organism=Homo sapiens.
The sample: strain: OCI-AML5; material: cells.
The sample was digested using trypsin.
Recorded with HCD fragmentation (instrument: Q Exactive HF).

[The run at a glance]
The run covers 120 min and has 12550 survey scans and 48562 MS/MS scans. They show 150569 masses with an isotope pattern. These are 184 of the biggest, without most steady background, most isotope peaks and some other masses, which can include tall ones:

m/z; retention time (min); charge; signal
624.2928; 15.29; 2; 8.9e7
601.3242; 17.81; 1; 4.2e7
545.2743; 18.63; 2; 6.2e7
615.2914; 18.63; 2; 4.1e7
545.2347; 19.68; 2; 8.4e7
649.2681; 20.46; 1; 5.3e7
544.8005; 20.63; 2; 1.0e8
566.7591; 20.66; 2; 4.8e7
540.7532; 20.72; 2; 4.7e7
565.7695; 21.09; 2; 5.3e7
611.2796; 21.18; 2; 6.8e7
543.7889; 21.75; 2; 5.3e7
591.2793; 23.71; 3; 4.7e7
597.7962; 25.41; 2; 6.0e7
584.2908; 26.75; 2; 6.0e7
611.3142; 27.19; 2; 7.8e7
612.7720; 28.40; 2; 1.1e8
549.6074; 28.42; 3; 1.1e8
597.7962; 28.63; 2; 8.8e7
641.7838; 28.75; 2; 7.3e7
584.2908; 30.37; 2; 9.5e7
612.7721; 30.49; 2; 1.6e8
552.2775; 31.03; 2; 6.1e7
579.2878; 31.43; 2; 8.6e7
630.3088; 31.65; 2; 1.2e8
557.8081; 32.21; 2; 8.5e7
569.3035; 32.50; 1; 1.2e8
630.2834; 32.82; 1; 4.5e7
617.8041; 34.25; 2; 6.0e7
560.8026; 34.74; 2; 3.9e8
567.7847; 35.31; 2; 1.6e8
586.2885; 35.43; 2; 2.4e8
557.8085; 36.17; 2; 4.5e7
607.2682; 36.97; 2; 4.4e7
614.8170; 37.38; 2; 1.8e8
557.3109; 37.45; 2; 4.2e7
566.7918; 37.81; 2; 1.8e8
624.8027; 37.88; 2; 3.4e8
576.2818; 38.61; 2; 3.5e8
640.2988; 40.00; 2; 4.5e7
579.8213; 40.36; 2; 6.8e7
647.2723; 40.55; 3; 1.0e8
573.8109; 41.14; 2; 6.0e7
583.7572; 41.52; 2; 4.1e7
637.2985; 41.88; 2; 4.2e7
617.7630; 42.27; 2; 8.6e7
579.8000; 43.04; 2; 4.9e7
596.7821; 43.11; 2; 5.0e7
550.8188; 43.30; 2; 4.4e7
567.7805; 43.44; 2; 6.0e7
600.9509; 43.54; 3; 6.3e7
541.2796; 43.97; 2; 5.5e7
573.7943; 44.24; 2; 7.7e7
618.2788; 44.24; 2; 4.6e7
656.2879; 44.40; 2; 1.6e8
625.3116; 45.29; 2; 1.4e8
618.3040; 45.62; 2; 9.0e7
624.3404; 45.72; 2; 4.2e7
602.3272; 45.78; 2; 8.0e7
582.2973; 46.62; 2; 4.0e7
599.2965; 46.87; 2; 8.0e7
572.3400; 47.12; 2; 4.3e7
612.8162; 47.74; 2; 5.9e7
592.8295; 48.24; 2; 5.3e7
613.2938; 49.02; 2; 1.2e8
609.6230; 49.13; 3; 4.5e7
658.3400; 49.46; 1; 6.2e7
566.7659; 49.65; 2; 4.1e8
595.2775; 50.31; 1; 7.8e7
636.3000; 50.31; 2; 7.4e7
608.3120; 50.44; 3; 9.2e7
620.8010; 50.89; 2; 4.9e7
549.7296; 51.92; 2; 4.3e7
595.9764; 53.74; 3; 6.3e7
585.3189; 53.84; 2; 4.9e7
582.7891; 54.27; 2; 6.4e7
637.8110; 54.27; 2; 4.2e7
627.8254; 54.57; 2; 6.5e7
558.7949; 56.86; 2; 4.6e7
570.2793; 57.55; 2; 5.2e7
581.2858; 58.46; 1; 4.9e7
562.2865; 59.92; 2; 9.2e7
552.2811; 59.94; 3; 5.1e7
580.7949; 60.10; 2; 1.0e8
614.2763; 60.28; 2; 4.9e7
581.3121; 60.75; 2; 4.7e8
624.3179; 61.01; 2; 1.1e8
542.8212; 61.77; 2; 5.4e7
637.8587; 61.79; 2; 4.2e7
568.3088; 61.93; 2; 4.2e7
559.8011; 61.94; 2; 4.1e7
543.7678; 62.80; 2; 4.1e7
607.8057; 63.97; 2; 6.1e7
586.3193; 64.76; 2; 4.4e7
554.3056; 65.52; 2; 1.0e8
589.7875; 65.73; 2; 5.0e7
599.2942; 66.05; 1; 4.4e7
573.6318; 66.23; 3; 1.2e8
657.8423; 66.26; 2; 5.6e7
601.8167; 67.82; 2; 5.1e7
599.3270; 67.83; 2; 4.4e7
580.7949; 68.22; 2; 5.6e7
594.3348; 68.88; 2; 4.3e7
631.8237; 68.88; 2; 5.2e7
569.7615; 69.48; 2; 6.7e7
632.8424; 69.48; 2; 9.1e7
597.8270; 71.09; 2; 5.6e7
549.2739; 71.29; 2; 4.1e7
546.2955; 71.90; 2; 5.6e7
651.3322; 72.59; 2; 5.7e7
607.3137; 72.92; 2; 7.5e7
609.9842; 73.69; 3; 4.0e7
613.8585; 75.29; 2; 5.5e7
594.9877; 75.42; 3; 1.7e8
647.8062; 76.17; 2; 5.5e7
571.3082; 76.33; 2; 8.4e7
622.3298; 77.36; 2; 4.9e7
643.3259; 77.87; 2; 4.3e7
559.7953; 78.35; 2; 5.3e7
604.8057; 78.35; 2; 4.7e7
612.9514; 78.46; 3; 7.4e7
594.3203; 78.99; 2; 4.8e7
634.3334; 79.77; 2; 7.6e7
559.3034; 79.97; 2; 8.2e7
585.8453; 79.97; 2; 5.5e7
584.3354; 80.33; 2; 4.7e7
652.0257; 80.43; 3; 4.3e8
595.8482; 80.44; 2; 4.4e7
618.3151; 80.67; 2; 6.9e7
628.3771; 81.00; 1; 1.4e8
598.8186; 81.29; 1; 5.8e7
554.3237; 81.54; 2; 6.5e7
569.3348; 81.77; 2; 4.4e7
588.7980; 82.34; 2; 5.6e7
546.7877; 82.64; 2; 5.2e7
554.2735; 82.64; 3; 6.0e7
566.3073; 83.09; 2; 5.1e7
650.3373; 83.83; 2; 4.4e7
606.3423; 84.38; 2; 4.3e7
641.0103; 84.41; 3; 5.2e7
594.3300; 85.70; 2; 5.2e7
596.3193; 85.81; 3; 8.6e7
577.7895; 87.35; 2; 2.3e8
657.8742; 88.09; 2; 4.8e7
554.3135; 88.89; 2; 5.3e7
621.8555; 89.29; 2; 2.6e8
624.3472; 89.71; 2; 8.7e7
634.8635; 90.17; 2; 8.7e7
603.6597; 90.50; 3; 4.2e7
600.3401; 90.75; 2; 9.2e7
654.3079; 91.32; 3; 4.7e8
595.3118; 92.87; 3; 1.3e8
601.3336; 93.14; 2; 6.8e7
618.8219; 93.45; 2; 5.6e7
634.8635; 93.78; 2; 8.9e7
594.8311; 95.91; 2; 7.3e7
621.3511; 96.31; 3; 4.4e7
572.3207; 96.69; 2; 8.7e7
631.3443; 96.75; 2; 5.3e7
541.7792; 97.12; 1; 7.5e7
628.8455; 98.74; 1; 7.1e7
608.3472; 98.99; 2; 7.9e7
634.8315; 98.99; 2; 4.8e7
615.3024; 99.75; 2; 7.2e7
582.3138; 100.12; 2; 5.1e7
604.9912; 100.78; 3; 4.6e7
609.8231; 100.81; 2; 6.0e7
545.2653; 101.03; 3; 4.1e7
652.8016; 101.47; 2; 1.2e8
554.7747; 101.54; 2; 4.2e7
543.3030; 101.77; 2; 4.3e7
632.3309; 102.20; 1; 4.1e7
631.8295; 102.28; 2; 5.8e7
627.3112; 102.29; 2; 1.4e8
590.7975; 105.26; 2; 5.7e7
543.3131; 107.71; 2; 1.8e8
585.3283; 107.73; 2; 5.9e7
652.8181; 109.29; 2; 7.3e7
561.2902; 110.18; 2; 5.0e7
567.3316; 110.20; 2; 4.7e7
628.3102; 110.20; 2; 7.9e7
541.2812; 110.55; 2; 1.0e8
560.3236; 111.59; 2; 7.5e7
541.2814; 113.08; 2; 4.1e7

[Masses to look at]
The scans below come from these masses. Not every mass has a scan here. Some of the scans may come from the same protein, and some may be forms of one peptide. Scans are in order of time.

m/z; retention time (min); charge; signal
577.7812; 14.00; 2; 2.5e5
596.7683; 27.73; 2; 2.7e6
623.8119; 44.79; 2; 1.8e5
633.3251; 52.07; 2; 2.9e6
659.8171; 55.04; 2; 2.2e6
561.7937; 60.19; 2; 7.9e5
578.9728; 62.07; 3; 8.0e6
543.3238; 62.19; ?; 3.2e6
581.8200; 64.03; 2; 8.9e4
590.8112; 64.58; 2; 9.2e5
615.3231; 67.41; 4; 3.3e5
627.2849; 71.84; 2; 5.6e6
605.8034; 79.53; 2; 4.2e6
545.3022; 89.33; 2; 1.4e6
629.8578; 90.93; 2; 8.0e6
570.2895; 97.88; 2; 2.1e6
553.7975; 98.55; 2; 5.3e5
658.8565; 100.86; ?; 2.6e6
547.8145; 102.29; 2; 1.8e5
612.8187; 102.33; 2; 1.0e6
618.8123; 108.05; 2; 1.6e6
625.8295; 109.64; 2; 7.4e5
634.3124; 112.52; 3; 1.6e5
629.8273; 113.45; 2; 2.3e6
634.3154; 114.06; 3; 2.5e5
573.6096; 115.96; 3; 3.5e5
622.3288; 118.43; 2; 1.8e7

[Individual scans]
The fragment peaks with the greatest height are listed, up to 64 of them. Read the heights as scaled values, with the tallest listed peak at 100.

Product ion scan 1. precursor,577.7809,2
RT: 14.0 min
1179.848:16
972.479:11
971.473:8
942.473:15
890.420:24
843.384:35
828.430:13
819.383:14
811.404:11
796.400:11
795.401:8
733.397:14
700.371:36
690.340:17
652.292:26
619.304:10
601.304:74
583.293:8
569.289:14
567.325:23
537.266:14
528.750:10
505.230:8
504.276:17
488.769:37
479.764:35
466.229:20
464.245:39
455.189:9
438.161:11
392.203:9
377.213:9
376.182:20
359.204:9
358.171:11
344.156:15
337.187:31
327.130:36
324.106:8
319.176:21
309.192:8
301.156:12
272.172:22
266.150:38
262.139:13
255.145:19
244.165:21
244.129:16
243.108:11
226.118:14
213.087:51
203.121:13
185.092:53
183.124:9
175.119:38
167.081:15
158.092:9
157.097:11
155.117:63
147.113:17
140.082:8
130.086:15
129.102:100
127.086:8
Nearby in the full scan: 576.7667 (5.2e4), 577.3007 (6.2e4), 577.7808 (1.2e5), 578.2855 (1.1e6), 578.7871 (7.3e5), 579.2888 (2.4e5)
Peaks accounted for: 175.119 y1, 377.213 y3, 464.245 y4, 601.304 y5, 301.156 y5++, 700.371 y6, 828.430 y7, 942.473 y8, 213.087 b2, 327.130 b3, 455.189 b4, 158.092 y1-NH3, 359.204 y3-H2O, 583.293 y5-H2O, 811.404 y7-NH3, 438.161 b4-NH3, 185.092 a2
Peptide: (+26.02)-DANQVHSTTR
Estimated probability: 85%
Next best: other [15%]
Protein: Interferon regulatory factor 2-binding protein 2 (IRF2BP2, Q7Z5L9)

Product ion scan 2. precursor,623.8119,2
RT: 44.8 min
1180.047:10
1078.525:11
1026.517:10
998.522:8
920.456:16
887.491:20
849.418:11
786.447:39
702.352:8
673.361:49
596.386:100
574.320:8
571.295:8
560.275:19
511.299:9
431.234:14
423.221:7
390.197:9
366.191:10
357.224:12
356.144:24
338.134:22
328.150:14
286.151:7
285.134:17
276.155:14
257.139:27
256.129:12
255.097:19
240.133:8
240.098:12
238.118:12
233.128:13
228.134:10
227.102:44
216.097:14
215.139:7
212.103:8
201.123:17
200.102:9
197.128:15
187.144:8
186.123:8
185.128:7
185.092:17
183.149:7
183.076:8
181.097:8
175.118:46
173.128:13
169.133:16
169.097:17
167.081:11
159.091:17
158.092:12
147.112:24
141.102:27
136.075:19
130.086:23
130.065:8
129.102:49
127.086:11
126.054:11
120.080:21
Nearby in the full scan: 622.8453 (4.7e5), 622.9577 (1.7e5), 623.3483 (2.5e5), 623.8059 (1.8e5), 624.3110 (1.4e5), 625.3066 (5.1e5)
Peaks accounted for: 175.118 y1, 702.352 y6, 849.418 y7, 920.456 y8, 1078.525 y10, 169.097 b2, 256.129 b3, 158.092 y1-NH3, 238.118 b3-H2O, 141.102 a2, 228.134 a3, 120.080 imm. F
Peptide: (+26.02)-AASAAFQENVGR
Estimated probability: 80%
Next best: other [20%]
Protein: Tubulin-specific chaperone D (TBCD, Q9BTW9), if the peptide is right

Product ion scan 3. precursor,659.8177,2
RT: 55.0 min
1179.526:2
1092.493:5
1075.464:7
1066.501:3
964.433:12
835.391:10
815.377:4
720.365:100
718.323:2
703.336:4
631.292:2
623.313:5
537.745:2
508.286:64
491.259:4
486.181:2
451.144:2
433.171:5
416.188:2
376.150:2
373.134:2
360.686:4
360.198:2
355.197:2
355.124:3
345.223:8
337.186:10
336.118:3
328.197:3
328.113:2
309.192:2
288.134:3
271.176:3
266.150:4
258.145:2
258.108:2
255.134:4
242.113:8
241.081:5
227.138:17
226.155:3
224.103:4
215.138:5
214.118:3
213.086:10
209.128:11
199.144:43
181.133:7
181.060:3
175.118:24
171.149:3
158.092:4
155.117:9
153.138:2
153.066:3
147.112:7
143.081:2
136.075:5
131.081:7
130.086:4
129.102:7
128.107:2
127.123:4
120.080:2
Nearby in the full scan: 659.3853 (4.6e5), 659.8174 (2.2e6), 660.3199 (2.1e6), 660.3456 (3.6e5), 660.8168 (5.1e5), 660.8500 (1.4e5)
Peaks accounted for: 175.118 y1, 345.223 y3, 508.286 y4, 623.313 y5, 720.365 y6, 360.686 y6++, 835.391 y7, 964.433 y8, 1092.493 y9, 1179.526 y10, 227.138 b2, 355.197 b3, 158.092 y1-NH3, 271.176 y2-NH3, 328.197 y3-NH3, 491.259 y4-NH3, 703.336 y6-NH3, 1075.464 y9-NH3, 537.745 y9-H2O++, 209.128 b2-H2O, 337.186 b3-H2O, 199.144 a2, 213.086 DP internal, 258.108 QE internal, 328.113 DPD internal, 336.118 DYG internal, 355.124 QED-H2O internal, 373.134 QED internal, 376.150 PDY internal, 433.171 PDYG internal, 136.075 imm. Y
Peptide: (+26.02)-LSQEDPDYGIR
Estimated probability: 90%
Protein: Catalase (CAT, P04040)

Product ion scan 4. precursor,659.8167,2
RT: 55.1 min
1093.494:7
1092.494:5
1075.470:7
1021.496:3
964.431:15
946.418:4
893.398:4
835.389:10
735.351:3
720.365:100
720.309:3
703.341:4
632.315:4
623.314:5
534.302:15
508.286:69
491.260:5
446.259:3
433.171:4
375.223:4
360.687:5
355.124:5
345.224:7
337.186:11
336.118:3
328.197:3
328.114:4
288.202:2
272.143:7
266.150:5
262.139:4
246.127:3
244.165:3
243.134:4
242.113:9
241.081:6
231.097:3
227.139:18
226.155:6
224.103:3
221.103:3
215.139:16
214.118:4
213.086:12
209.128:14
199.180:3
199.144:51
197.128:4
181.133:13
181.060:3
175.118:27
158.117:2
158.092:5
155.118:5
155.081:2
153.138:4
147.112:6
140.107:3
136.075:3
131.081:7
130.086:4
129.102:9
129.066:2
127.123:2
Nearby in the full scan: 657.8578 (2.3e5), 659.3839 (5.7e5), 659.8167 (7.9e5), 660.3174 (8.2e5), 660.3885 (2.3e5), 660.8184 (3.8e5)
The same precursor as scan 3 and at about the same time. The peaks in common include scan 3's y3, y4, y5, y6, y6++, y7, y8 and y9.
Peaks accounted for: 175.118 y1, 288.202 y2, 345.224 y3, 508.286 y4, 623.314 y5, 720.365 y6, 360.687 y6++, 835.389 y7, 964.431 y8, 1092.494 y9, 140.107 b1, 227.139 b2, 158.092 y1-NH3, 328.197 y3-NH3, 491.260 y4-NH3, 703.341 y6-NH3, 946.418 y8-H2O, 1075.470 y9-NH3, 209.128 b2-H2O, 337.186 b3-H2O, 199.144 a2, 213.086 DP internal, 328.114 DPD internal, 336.118 DYG internal, 433.171 PDYG internal, 136.075 imm. Y, 1093.494 y9 isotope
Peptide: (+26.02)-LSQEDPDYGIR
Estimated probability: 90%
Protein: Catalase (CAT, P04040)

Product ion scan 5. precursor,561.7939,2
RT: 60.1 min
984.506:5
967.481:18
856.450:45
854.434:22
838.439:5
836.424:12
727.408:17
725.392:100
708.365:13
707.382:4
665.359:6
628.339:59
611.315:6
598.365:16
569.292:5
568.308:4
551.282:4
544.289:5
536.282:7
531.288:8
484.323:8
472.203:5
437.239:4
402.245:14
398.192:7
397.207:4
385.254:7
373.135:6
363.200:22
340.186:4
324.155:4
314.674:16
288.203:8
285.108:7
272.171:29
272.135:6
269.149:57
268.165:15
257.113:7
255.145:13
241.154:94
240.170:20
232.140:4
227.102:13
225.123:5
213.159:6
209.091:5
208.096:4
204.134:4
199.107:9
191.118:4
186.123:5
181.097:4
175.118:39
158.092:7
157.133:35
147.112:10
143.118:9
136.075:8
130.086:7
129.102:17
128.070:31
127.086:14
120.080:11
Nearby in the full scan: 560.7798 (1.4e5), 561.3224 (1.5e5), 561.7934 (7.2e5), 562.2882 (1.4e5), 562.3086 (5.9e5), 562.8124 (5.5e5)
Peaks accounted for: 175.118 y1, 402.245 y3, 531.288 y4, 628.339 y5, 314.674 y5++, 725.392 y6, 363.200 y6++, 854.434 y7, 269.149 b2, 398.192 b3, 158.092 y1-NH3, 272.135 y2-NH3, 611.315 y5-NH3, 707.382 y6-H2O, 708.365 y6-NH3, 836.424 y7-H2O, 241.154 a2, 199.107 EP-CO internal, 209.091 EP-H2O internal, 227.102 EP internal, 324.155 EPP internal, 340.186 PEL internal, 437.239 PPEL internal, 551.282 PPELN internal
Peptide: (+26.02)-LEEPPELNR
Estimated probability: 90%
Protein: Interferon regulatory factor 2-binding protein 2 (IRF2BP2, Q7Z5L9)

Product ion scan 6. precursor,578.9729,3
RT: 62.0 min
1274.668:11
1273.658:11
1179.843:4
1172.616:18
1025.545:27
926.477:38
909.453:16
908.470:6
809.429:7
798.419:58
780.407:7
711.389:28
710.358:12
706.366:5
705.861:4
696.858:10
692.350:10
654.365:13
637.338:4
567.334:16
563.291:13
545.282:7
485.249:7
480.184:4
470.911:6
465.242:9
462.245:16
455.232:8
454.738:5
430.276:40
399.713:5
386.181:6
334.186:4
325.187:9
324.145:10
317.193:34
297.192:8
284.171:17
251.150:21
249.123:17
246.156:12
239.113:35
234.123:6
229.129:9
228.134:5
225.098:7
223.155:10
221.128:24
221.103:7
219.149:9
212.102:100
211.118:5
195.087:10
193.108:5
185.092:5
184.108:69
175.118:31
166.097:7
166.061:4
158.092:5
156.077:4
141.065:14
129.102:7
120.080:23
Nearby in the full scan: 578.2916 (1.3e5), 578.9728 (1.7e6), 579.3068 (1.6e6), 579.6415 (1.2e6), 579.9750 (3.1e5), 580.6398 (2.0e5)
Peaks accounted for: 175.118 y1, 246.156 y2, 317.193 y3, 430.276 y4, 567.334 y5, 284.171 y5++, 654.365 y6, 711.389 y7, 798.419 y8, 399.713 y8++, 926.477 y9, 1025.545 y10, 1172.616 y11, 1273.658 y12, 637.338 y12++, 705.861 y13++, 470.911 y13+++, 141.065 b1, 212.102 b2, 325.187 b3, 462.245 b4, 563.291 b5, 710.358 b6, 809.429 b7, 158.092 y1-NH3, 229.129 y2-NH3, 780.407 y8-H2O, 908.470 y9-H2O, 909.453 y9-NH3, 454.738 y9-H2O++, 455.232 y9-NH3++, 696.858 y13-H2O++, 545.282 b5-H2O, 692.350 b6-H2O, 184.108 a2, 297.192 a3, 211.118 HT-CO internal, 221.103 HT-H2O internal, 221.128 TF-CO internal, 223.155 IH-CO internal, 225.098 SH internal, 228.134 VQ internal, 239.113 HT internal, 249.123 TF internal, 251.150 IH internal, 386.181 HTF internal, 485.249 HTFV internal, 120.080 imm. F, 706.366 y13++ isotope, 1274.668 y12 isotope
Peptide: (+26.02)-NAIHTFVQSGSHLAAR
Estimated probability: 90%
Protein: Catalase (CAT, P04040)

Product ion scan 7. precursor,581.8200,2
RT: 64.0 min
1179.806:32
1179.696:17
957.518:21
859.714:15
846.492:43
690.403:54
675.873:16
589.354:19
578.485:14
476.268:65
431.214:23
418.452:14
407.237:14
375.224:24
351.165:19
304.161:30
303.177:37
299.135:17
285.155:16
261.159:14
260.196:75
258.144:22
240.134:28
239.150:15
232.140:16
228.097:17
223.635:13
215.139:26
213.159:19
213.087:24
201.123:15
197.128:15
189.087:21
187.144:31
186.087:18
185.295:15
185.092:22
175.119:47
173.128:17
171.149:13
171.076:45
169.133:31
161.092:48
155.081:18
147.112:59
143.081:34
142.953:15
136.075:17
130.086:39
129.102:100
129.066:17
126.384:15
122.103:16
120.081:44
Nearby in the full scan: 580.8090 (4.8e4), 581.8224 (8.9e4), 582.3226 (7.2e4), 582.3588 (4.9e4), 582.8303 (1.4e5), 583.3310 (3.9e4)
Peaks accounted for: 147.112 y1, 260.196 y2, 375.224 y3, 476.268 y4, 589.354 y5, 690.403 y6, 846.492 y8, 189.087 b2, 129.102 y1-H2O, 130.086 y1-NH3, 957.518 y9-NH3, 171.076 b2-H2O, 299.135 b3-H2O, 161.092 a2, 240.134 GVT-H2O internal, 258.144 GVT internal, 285.155 QGV internal, 431.214 TLTD internal
Peptide: STQGVTLTDLK
Estimated probability: 99%
Protein: Protein phosphatase 1 regulatory subunit 12C (PPP1R12C, Q9BZL4)

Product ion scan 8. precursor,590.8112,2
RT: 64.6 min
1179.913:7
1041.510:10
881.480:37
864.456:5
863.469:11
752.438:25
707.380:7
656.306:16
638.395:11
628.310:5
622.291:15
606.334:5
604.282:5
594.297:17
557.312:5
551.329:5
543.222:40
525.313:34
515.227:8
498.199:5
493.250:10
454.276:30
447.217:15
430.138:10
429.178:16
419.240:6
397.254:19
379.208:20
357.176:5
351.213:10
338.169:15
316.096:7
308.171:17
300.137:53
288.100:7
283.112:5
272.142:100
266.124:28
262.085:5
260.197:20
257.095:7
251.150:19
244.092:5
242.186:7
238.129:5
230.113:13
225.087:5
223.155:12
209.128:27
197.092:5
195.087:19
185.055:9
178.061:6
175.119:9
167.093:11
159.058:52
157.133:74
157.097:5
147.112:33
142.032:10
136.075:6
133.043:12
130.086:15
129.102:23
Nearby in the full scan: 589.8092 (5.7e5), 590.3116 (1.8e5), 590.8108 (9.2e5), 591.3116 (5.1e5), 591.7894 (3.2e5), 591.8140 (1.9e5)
Peaks accounted for: 147.112 y1, 260.197 y2, 397.254 y3, 454.276 y4, 525.313 y5, 638.395 y6, 752.438 y7, 881.480 y8, 1041.510 y9, 300.137 b2, 429.178 b3, 543.222 b4, 656.306 b5, 129.102 y1-H2O, 130.086 y1-NH3, 242.186 y2-H2O, 863.469 y8-H2O, 864.456 y8-NH3, 272.142 a2, 515.227 a4, 628.310 a5, 167.093 GH-CO internal, 195.087 GH internal, 223.155 HL-CO internal, 244.092 EN internal, 251.150 HL internal, 266.124 AGH internal, 308.171 GHL internal, 357.176 ENI internal, 379.208 IAGH internal, 133.043 imm. C(cam)
Peptide: (+26.02)-LC(+57.02)ENIAGHLK
Estimated probability: 90%
Protein: Catalase (CAT, P04040)

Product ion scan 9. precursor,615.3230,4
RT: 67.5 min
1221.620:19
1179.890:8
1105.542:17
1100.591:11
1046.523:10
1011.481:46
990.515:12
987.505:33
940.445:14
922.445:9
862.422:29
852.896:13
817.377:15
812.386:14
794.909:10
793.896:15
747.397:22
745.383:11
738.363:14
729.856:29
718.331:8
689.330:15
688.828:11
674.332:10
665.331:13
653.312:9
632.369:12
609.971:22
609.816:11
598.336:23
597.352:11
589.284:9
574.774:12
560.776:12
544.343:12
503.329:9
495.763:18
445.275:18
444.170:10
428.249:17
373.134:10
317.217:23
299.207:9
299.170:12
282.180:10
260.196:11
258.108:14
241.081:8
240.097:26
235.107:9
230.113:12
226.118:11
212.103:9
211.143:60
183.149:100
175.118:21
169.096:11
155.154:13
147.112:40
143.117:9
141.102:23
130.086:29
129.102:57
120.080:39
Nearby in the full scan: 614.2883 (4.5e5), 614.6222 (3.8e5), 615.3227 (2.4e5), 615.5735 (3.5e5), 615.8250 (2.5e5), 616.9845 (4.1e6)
Peaks accounted for: 147.112 y1, 260.196 y2, 317.217 y3, 445.275 y4, 544.343 y5, 987.505 y9, 1100.591 y10, 211.143 b2, 282.180 b3, 1221.620 b11, 793.896 b14++, 922.445 b16++, 129.102 y1-H2O, 130.086 y1-NH3, 299.207 y3-H2O, 428.249 y4-NH3, 183.149 a2, 299.170 QAV internal, 373.134 DEQ internal, 444.170 DEQA internal
Peptide: (+26.02)-LAAQENRPVTDHLDEQAVQGLK
Estimated probability: 85%
Next best: other [15%]
Protein: Tubulin-specific chaperone D (TBCD, Q9BTW9)

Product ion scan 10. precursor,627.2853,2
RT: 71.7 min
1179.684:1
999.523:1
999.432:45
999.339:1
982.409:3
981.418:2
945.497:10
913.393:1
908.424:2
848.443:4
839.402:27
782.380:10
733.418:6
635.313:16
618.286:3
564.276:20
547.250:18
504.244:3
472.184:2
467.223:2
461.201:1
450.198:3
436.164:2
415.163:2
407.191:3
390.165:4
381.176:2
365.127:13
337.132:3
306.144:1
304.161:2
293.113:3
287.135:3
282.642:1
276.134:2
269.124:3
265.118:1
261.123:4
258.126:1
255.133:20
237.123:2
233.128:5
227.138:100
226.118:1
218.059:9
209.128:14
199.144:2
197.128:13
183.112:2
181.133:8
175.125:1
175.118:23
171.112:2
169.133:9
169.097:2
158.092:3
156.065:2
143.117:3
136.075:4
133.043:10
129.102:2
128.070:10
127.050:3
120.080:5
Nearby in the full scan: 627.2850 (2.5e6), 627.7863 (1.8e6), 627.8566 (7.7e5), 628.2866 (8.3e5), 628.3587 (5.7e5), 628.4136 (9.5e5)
Peaks accounted for: 175.118 y1, 304.161 y2, 467.223 y3, 564.276 y4, 635.313 y5, 782.380 y6, 839.402 y7, 999.432 y8, 156.065 b1, 255.133 b2, 415.163 b3, 472.184 b4, 158.092 y1-NH3, 287.135 y2-NH3, 450.198 y3-NH3, 547.250 y4-NH3, 981.418 y8-H2O, 982.409 y8-NH3, 237.123 b2-H2O, 128.070 a1, 227.138 a2, 169.097 AP internal, 218.059 C(+57.02)G internal, 233.128 PY-CO internal, 261.123 PY internal, 265.118 YE-CO internal, 276.134 GFA internal, 293.113 YE internal, 365.127 C(+57.02)GF internal, 390.165 PYE internal, 436.164 C(+57.02)GFA internal, 461.201 APYE internal, 120.080 imm. F, 133.043 imm. C(cam), 136.075 imm. Y
Peptide: (+26.02)-EVC(+57.02)GFAPYER
Estimated probability: 90%
Protein: Large ribosomal subunit protein eL36 (RPL36, Q9Y3U8)

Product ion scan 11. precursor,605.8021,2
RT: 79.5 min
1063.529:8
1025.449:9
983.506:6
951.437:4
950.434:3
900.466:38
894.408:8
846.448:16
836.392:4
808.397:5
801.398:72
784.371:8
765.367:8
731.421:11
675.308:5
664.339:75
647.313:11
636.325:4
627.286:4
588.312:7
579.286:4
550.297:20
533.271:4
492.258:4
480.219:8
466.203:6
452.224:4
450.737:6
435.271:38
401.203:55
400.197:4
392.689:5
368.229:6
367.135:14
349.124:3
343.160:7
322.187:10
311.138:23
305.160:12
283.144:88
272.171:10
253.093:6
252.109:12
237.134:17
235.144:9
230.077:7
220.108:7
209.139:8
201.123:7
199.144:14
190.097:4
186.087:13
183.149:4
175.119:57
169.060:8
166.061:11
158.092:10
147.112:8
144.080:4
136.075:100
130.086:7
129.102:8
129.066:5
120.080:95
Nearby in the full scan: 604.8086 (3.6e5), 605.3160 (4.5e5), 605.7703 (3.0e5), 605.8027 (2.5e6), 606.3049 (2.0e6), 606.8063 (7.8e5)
Peaks accounted for: 175.119 y1, 322.187 y2, 435.271 y3, 550.297 y4, 664.339 y5, 801.398 y6, 401.203 y6++, 900.466 y7, 450.737 y7++, 1063.529 y8, 311.138 b2, 158.092 y1-NH3, 305.160 y2-NH3, 533.271 y4-NH3, 647.313 y5-NH3, 784.371 y6-NH3, 392.689 y6-NH3++, 283.144 a2, 209.139 VH-CO internal, 230.077 ND internal, 237.134 VH internal, 252.109 HN internal, 343.160 NDI internal, 367.135 HND internal, 400.197 YVH internal, 466.203 VHND internal, 480.219 HNDI internal, 120.080 imm. F, 136.075 imm. Y
Peptide: FYVHNDIFR
Estimated probability: 99%
Protein: Ras GTPase-activating protein-binding protein 1 (G3BP1, Q13283)

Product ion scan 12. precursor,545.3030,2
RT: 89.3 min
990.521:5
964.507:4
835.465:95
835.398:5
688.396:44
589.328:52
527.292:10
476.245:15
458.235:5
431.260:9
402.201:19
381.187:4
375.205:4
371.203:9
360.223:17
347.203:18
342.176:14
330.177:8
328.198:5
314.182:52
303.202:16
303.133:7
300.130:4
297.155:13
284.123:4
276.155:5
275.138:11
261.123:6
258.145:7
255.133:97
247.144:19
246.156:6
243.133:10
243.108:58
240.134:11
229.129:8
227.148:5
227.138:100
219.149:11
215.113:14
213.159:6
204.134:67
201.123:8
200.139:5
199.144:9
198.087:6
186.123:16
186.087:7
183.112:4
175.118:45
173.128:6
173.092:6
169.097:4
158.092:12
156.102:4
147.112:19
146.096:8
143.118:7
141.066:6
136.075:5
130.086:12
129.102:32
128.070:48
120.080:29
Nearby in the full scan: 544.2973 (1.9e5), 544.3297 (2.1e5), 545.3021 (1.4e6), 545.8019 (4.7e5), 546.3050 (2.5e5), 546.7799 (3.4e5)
Peaks accounted for: 175.118 y1, 246.156 y2, 347.203 y3, 476.245 y4, 589.328 y5, 688.396 y6, 835.465 y7, 964.507 y8, 255.133 b2, 402.201 b3, 158.092 y1-NH3, 229.129 y2-NH3, 330.177 y3-NH3, 458.235 y4-H2O, 227.138 a2, 173.092 TA internal, 213.159 VI internal, 219.149 FV-CO internal, 243.133 IE internal, 247.144 FV internal, 120.080 imm. F
Peptide: (+26.02)-VEFVIETAR
Estimated probability: 85%
Next best: other [15%]
Protein: Interferon regulatory factor 2-binding protein 2 (IRF2BP2, Q7Z5L9)

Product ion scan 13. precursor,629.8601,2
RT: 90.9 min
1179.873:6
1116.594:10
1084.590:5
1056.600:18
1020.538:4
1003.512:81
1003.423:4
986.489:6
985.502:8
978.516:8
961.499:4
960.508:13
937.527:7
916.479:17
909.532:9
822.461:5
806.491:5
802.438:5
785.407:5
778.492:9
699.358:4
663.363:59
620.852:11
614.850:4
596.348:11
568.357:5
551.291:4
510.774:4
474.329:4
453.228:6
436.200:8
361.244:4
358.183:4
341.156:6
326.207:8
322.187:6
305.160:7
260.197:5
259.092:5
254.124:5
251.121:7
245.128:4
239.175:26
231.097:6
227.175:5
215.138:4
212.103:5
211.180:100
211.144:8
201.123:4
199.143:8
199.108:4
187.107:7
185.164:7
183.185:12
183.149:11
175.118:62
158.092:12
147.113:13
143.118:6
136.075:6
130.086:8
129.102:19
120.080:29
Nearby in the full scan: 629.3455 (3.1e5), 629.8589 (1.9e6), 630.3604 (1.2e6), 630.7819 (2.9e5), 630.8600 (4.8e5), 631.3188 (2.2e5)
Peaks accounted for: 175.118 y1, 322.187 y2, 453.228 y3, 663.363 y5, 1020.538 y8, 510.774 y8++, 239.175 b2, 326.207 b3, 596.348 b5, 806.491 b7, 937.527 b8, 1084.590 b9, 158.092 y1-NH3, 305.160 y2-NH3, 436.200 y3-NH3, 802.438 y6-NH3, 916.479 y7-NH3, 1003.512 y8-NH3, 1116.594 y9-NH3, 211.180 a2, 568.357 a5, 778.492 a7, 909.532 a8, 1056.600 a9, 620.852 precursor-H2O++, 183.149 PI-CO internal, 201.123 LS internal, 211.144 PI internal, 358.183 SNR internal, 120.080 imm. F
Peptide: (+26.02)-VLSNRPIMFR
Estimated probability: 90%
Protein: Ras GTPase-activating protein-binding protein 1 (G3BP1, Q13283)

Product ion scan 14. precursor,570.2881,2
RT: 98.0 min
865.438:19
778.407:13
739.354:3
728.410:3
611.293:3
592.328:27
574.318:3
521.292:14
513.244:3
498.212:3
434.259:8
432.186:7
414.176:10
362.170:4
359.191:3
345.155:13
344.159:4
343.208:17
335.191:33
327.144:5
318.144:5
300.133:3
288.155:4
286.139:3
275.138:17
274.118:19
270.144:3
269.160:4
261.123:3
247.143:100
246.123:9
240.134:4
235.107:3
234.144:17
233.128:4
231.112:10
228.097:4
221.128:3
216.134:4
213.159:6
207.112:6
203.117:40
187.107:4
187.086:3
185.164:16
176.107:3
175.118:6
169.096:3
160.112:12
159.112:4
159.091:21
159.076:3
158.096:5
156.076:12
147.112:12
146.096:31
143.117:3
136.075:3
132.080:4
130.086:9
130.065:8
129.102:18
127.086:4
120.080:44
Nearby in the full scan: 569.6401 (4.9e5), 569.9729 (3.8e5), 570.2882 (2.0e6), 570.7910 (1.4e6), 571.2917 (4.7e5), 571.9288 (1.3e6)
Peaks accounted for: 147.112 y1, 234.144 y2, 335.191 y3, 434.259 y4, 521.292 y5, 592.328 y6, 778.407 y7, 865.438 y8, 275.138 b2, 362.170 b3, 129.102 y1-H2O, 130.086 y1-NH3, 216.134 y2-H2O, 574.318 y6-H2O, 288.155 y6-NH3++, 344.159 b3-H2O, 247.143 a2, 159.076 AS internal, 159.112 SV-CO internal, 169.096 SV-H2O internal, 187.107 SV internal, 207.112 FS-CO internal, 235.107 FS internal, 246.123 SW-CO internal, 274.118 SW internal, 327.144 SWA-H2O internal, 345.155 SWA internal, 359.191 ASVT internal, 432.186 SWAS internal, 120.080 imm. F, 159.091 imm. W
Peptide: (+26.02)-TFSWASVTSK
Estimated probability: 85%
Next best: other [15%]
Protein: Ras GTPase-activating protein-binding protein 1 (G3BP1, Q13283)

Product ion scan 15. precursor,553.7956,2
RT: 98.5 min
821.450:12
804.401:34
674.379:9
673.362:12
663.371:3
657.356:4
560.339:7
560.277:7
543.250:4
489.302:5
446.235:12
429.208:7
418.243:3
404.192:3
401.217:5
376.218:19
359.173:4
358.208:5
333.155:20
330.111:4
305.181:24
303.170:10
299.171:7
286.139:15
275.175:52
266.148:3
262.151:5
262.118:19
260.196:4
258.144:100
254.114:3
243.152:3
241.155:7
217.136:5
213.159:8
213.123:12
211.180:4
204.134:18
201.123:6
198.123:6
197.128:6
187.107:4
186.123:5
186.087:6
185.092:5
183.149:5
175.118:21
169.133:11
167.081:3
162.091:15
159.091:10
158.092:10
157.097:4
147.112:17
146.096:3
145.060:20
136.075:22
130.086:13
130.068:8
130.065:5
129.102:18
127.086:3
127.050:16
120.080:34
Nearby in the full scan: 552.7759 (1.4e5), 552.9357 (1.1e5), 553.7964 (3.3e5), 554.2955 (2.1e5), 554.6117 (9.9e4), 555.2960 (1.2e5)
Peaks accounted for: 147.112 y1, 204.134 y2, 305.181 y3, 376.218 y4, 489.302 y5, 560.339 y6, 674.379 y7, 821.450 y8, 286.139 b2, 129.102 y1-H2O, 130.086 y1-NH3, 186.123 y2-H2O, 187.107 y2-NH3, 358.208 y4-H2O, 657.356 y7-NH3, 145.060 a1, 258.144 a2, 158.092 NA-CO internal, 186.087 NA internal, 262.118 FN internal, 299.171 NAI internal, 333.155 FNA internal, 120.080 imm. F
Peptide: (+57.02)-DLFNAIATGK
Estimated probability: 70%
Next best: other [30%]
Protein: Catalase (CAT, P04040), if the peptide is right

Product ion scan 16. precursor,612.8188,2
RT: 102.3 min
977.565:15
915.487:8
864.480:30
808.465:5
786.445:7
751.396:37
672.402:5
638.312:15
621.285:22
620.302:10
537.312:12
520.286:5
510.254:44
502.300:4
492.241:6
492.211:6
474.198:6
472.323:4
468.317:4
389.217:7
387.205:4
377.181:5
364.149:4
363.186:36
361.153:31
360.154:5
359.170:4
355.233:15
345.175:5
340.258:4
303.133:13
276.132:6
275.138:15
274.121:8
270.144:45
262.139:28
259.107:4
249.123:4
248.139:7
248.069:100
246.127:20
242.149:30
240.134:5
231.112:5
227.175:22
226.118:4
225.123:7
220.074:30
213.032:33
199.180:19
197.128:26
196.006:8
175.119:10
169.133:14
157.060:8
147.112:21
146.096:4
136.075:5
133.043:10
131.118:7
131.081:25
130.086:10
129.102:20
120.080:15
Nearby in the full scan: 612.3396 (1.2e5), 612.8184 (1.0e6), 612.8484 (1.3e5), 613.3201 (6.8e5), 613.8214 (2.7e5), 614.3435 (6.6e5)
Peaks accounted for: 147.112 y1, 262.139 y2, 363.186 y3, 510.254 y4, 638.312 y5, 751.396 y6, 864.480 y7, 977.565 y8, 248.069 b2, 361.153 b3, 129.102 y1-H2O, 130.086 y1-NH3, 345.175 y3-H2O, 492.241 y4-H2O, 620.302 y5-H2O, 621.285 y5-NH3, 220.074 a2, 199.180 LL-CO internal, 227.175 LL internal, 231.112 FT-H2O internal, 242.149 LQ internal, 246.127 C(+57.02)L-CO internal, 248.139 QF-CO internal, 249.123 FT internal, 274.121 C(+57.02)L internal, 276.132 QF internal, 340.258 LLL internal, 355.233 LLQ internal, 359.170 QFT-H2O internal, 364.149 FTD internal, 377.181 QFT internal, 387.205 C(+57.02)LL internal, 389.217 LQF internal, 468.317 LLLQ internal, 492.211 QFTD internal, 502.300 LLQF internal, 120.080 imm. F, 133.043 imm. C(cam)
Peptide: SC(+57.02)LLLQFTDK
Estimated probability: 99%
Protein: Ras-related protein Rab-2A (RAB2A, P61019) (or a close relative)

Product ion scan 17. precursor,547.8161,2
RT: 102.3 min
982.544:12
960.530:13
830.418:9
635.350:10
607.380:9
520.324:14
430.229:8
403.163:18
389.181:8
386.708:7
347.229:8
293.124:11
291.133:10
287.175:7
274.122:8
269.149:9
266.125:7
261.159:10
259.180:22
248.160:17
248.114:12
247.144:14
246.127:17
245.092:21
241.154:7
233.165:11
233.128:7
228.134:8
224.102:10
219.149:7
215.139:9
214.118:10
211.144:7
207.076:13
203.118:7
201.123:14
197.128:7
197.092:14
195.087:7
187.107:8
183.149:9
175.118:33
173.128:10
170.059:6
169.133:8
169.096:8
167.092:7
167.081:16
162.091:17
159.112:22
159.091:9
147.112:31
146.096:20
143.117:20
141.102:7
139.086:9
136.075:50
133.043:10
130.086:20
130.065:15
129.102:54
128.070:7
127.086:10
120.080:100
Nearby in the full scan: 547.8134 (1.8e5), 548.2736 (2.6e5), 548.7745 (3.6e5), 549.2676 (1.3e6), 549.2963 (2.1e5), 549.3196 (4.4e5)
Peaks accounted for: 147.112 y1, 248.160 y2, 347.229 y3, 607.380 y5, 389.181 b3, 129.102 y1-H2O, 130.086 y1-NH3, 224.102 b2-H2O, 127.086 a1, 214.118 a2, 120.080 imm. F
Peptide: (+26.02)-QSFVFIVTK
Estimated probability: 75%
Next best: other [25%]
Protein: Phosphopantothenate--cysteine ligase (PPCS, Q9HAB8), if the peptide is right

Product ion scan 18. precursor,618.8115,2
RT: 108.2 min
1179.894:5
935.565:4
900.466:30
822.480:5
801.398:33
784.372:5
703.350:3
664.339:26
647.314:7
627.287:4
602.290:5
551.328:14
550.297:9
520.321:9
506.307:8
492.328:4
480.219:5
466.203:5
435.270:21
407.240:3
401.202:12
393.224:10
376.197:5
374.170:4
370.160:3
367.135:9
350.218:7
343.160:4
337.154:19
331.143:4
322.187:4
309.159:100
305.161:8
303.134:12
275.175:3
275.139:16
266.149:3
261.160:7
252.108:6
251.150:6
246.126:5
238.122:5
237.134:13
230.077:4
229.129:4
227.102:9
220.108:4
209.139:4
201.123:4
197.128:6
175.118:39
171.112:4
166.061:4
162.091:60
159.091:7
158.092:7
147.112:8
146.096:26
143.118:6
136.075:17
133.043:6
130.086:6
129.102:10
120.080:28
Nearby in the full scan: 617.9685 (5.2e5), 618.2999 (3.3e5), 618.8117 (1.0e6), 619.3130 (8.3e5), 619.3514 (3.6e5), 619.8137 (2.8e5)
Compared with scan 11, the neutral mass is about 26.02 Da heavier. Shared peaks include scan 11's y1, y2, y3, y4, y5, y6, y6++ and y7. Shifted by that mass: that scan's b2 to 337.154.
Peaks accounted for: 175.118 y1, 322.187 y2, 435.270 y3, 550.297 y4, 664.339 y5, 801.398 y6, 401.202 y6++, 900.466 y7, 337.154 b2, 158.092 y1-NH3, 305.161 y2-NH3, 647.314 y5-NH3, 784.372 y6-NH3, 146.096 a1, 309.159 a2, 209.139 VH-CO internal, 230.077 ND internal, 237.134 VH internal, 252.108 HN internal, 261.160 IF internal, 343.160 NDI internal, 367.135 HND internal, 466.203 VHND internal, 480.219 HNDI internal, 120.080 imm. F, 136.075 imm. Y
Peptide: (+26.02)-FYVHNDIFR
Estimated probability: 90%
Protein: Ras GTPase-activating protein-binding protein 1 (G3BP1, Q13283)

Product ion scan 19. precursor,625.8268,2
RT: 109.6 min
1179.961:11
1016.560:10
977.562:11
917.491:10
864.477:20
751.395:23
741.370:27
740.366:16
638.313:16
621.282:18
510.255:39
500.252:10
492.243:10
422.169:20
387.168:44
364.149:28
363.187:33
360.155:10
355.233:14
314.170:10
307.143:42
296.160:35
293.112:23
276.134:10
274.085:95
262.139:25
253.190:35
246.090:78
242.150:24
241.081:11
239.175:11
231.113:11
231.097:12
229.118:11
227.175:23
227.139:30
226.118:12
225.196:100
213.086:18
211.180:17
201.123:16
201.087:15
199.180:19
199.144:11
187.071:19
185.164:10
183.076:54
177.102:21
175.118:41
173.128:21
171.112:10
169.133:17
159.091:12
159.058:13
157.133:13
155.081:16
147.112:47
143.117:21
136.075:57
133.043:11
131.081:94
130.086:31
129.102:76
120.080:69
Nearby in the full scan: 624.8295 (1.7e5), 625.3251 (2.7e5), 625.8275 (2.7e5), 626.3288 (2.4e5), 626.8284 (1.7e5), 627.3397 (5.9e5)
Against scan 16, the neutral mass is about 26.02 Da heavier. The peaks in common include scan 16's y1, y2, y3, y4, y5, y6, y7 and y8. Moved by the same mass: that scan's b2 to 274.085, b3 to 387.168.
Peaks accounted for: 147.112 y1, 262.139 y2, 363.187 y3, 510.255 y4, 638.313 y5, 751.395 y6, 864.477 y7, 977.562 y8, 274.085 b2, 387.168 b3, 500.252 b4, 129.102 y1-H2O, 130.086 y1-NH3, 492.243 y4-H2O, 621.282 y5-NH3, 246.090 a2, 355.233 LLQ internal, 364.149 FTD internal, 120.080 imm. F, 133.043 imm. C(cam)
Peptide: (+26.02)-SC(+57.02)LLLQFTDK
Estimated probability: 90%
Protein: Ras-related protein Rab-2A (RAB2A, P61019) (or a close relative)

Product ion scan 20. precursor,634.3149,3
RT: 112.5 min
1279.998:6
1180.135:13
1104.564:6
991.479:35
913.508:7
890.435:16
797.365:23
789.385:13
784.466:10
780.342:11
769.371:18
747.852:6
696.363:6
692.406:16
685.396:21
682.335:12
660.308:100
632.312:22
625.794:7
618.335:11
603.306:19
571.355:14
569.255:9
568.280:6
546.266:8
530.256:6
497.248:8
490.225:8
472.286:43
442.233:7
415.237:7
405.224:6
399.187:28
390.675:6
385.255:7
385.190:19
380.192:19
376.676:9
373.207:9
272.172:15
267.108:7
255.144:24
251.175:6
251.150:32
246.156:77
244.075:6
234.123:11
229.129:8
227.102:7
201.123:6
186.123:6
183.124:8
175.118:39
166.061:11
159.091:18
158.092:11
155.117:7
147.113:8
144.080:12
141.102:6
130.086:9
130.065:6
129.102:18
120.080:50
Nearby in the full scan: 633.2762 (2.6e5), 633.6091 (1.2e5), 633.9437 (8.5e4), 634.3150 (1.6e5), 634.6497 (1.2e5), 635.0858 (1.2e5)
Peaks accounted for: 175.118 y1, 246.156 y2, 490.225 y4, 603.306 y5, 789.385 y6, 890.435 y7, 991.479 y8, 1104.564 y9, 183.124 b1, 546.266 b4, 660.308 b5, 797.365 b6, 399.187 b6++, 158.092 y1-NH3, 229.129 y2-NH3, 780.342 b6-NH3, 390.675 b6-NH3++, 497.248 b8-H2O++, 632.312 a5, 769.371 a6, 251.150 HL internal, 530.256 TWLE internal, 120.080 imm. F, 159.091 imm. W
Peptide: (+26.02)-RDTFNHLTTWLEDAR
Estimated probability: 85%
Next best: other [15%]
Protein: Ras-related protein Rab-2A (RAB2A, P61019)

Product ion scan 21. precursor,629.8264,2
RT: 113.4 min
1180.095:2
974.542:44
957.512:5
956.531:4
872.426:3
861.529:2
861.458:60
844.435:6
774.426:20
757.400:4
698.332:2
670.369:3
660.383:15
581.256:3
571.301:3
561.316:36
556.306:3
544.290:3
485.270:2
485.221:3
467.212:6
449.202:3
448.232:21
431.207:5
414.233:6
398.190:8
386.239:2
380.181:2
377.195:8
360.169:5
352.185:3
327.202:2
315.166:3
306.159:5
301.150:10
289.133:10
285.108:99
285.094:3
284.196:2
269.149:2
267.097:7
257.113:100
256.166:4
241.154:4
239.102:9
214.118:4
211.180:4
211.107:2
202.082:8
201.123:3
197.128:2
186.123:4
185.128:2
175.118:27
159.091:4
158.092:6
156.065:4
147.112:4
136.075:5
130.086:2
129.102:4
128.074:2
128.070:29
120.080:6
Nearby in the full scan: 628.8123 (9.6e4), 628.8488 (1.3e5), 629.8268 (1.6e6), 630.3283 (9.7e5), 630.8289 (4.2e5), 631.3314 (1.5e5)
Peaks accounted for: 175.118 y1, 306.159 y2, 377.195 y3, 448.232 y4, 561.316 y5, 660.383 y6, 774.426 y7, 861.458 y8, 974.542 y9, 156.065 b1, 285.108 b2, 398.190 b3, 485.221 b4, 698.332 b6, 158.092 y1-NH3, 289.133 y2-NH3, 360.169 y3-NH3, 431.207 y4-NH3, 544.290 y5-NH3, 757.400 y7-NH3, 844.435 y8-NH3, 956.531 y9-H2O, 957.512 y9-NH3, 267.097 b2-H2O, 380.181 b3-H2O, 467.212 b4-H2O, 581.256 b5-H2O, 128.070 a1, 257.113 a2, 185.128 LA internal, 186.123 NV-CO internal, 201.123 LS internal, 202.082 SN internal, 214.118 NV internal, 256.166 LAA internal, 284.196 VLA internal, 301.150 SNV internal, 315.166 LSN internal, 327.202 NVL internal, 414.233 LSNV internal
Peptide: (+26.02)-EELSNVLAAMR
Estimated probability: 90%
Protein: Large ribosomal subunit protein eL36 (RPL36, Q9Y3U8)

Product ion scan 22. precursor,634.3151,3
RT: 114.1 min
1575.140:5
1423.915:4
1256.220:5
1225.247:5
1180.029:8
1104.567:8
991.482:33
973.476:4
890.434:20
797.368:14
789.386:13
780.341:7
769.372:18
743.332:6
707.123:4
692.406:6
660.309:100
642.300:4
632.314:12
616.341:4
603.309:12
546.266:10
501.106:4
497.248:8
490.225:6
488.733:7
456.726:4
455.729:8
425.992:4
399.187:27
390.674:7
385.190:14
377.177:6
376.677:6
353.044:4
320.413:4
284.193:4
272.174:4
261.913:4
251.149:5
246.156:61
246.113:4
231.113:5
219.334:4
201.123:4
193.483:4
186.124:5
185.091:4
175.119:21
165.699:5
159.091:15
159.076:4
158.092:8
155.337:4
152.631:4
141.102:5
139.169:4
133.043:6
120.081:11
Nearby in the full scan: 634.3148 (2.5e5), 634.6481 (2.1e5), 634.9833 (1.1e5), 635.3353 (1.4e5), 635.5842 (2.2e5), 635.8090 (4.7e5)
Same precursor as scan 20, but 2 min later. Recurring here: that scan's y1, y2, y4, y5, y6, y7, y8 and y9.
Peaks accounted for: 175.119 y1, 246.156 y2, 490.225 y4, 603.309 y5, 789.386 y6, 890.434 y7, 991.482 y8, 1104.567 y9, 546.266 b4, 660.309 b5, 797.368 b6, 399.187 b6++, 455.729 b7++, 158.092 y1-NH3, 973.476 y8-H2O, 642.300 b5-H2O, 780.341 b6-NH3, 390.674 b6-NH3++, 497.248 b8-H2O++, 632.314 a5, 769.372 a6, 251.149 HL internal, 120.081 imm. F, 159.091 imm. W
Peptide: (+26.02)-RDTFNHLTTWLEDAR
Estimated probability: 85%
Next best: other [15%]
Protein: Ras-related protein Rab-2A (RAB2A, P61019)

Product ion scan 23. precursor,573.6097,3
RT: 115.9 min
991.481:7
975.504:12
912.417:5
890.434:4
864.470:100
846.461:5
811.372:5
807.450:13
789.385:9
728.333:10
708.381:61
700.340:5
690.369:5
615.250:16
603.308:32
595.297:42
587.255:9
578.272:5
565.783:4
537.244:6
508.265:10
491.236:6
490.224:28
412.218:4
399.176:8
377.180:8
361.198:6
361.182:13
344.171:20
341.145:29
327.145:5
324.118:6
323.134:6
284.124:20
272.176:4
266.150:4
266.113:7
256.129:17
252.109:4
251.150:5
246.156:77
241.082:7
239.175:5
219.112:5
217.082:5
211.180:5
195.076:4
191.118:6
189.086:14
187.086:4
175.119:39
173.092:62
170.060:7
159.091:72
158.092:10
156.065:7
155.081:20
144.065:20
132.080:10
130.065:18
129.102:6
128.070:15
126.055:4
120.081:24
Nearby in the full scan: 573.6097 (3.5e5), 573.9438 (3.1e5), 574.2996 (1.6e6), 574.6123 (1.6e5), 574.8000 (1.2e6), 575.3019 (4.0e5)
Relative to scan 20, this peptide measures about 182.12 Da lighter. Shared peaks include scan 20's y1, y2, y4, y5, y6, y7 and y8. Moved by the same mass: that scan's b6 to 615.250 (b5 here).
Peaks accounted for: 175.119 y1, 246.156 y2, 361.182 y3, 490.224 y4, 603.308 y5, 789.385 y6, 890.434 y7, 991.481 y8, 217.082 b2, 615.250 b5, 728.333 b6, 158.092 y1-NH3, 811.372 b7-H2O, 912.417 b8-H2O, 189.086 a2, 587.255 a5, 700.340 a6, 399.176 FNH internal, 120.081 imm. F, 159.091 imm. W
Peptide: DTFNHLTTWLEDAR
Estimated probability: 99%
Protein: Ras-related protein Rab-2A (RAB2A, P61019)

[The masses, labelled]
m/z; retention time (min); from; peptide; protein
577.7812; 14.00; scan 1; (+26.02)-DANQVHSTTR; IRF2BP2
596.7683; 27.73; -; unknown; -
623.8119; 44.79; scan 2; (+26.02)-AASAAFQENVGR (uncertain); TBCD, if the peptide is right
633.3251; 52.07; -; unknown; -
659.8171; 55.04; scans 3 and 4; (+26.02)-LSQEDPDYGIR; CAT
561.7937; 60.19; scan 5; (+26.02)-LEEPPELNR; IRF2BP2
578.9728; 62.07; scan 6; (+26.02)-NAIHTFVQSGSHLAAR; CAT
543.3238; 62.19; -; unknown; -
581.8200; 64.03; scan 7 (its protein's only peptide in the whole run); STQGVTLTDLK; PPP1R12C (rests on one peptide)
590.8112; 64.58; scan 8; (+26.02)-LC(+57.02)ENIAGHLK; CAT
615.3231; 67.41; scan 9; (+26.02)-LAAQENRPVTDHLDEQAVQGLK; TBCD
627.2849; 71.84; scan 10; (+26.02)-EVC(+57.02)GFAPYER; RPL36
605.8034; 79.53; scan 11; FYVHNDIFR; G3BP1
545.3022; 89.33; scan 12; (+26.02)-VEFVIETAR; IRF2BP2
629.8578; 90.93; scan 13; (+26.02)-VLSNRPIMFR; G3BP1
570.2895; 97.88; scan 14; (+26.02)-TFSWASVTSK; G3BP1
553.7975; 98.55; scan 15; (+57.02)-DLFNAIATGK (uncertain); CAT, if the peptide is right
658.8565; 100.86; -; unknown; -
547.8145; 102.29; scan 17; (+26.02)-QSFVFIVTK (uncertain); PPCS, if the peptide is right
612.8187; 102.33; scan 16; SC(+57.02)LLLQFTDK; RAB2A (or a close relative)
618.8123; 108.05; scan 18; (+26.02)-FYVHNDIFR; G3BP1
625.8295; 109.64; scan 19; (+26.02)-SC(+57.02)LLLQFTDK; RAB2A (or a close relative)
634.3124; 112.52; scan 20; (+26.02)-RDTFNHLTTWLEDAR; RAB2A
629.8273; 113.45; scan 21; (+26.02)-EELSNVLAAMR; RPL36
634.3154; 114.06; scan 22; (+26.02)-RDTFNHLTTWLEDAR; RAB2A
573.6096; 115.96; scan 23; DTFNHLTTWLEDAR; RAB2A
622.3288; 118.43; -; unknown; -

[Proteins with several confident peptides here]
- Scans 1, 5 and 12: 3 peptides of Interferon regulatory factor 2-binding protein 2 (IRF2BP2, Q7Z5L9). These scans cover residues 49-57, 165-173 and 443-452 of its 587 residues.
- Scans 3, 4, 6 and 8: 3 peptides of Catalase (CAT, P04040). These scans cover residues 253-263, 459-468 and 507-522 of its 527 residues. Scan 15 may belong here too.
- Scans 10 and 21: 2 peptides of Large ribosomal subunit protein eL36 (RPL36, Q9Y3U8). These scans cover residues 46-55 and 88-98 of its 105 residues.
- Scans 11, 13, 14 and 18: 3 peptides of Ras GTPase-activating protein-binding protein 1 (G3BP1, Q13283). These scans cover residues 124-132, 248-257 and 394-403 of its 466 residues.
- Scans 16, 19, 20, 22 and 23: 3 peptides of Ras-related protein Rab-2A (RAB2A, P61019). These scans cover residues 20-29 and 91-105 of its 212 residues. 1 of the peptides could also come from a close relative.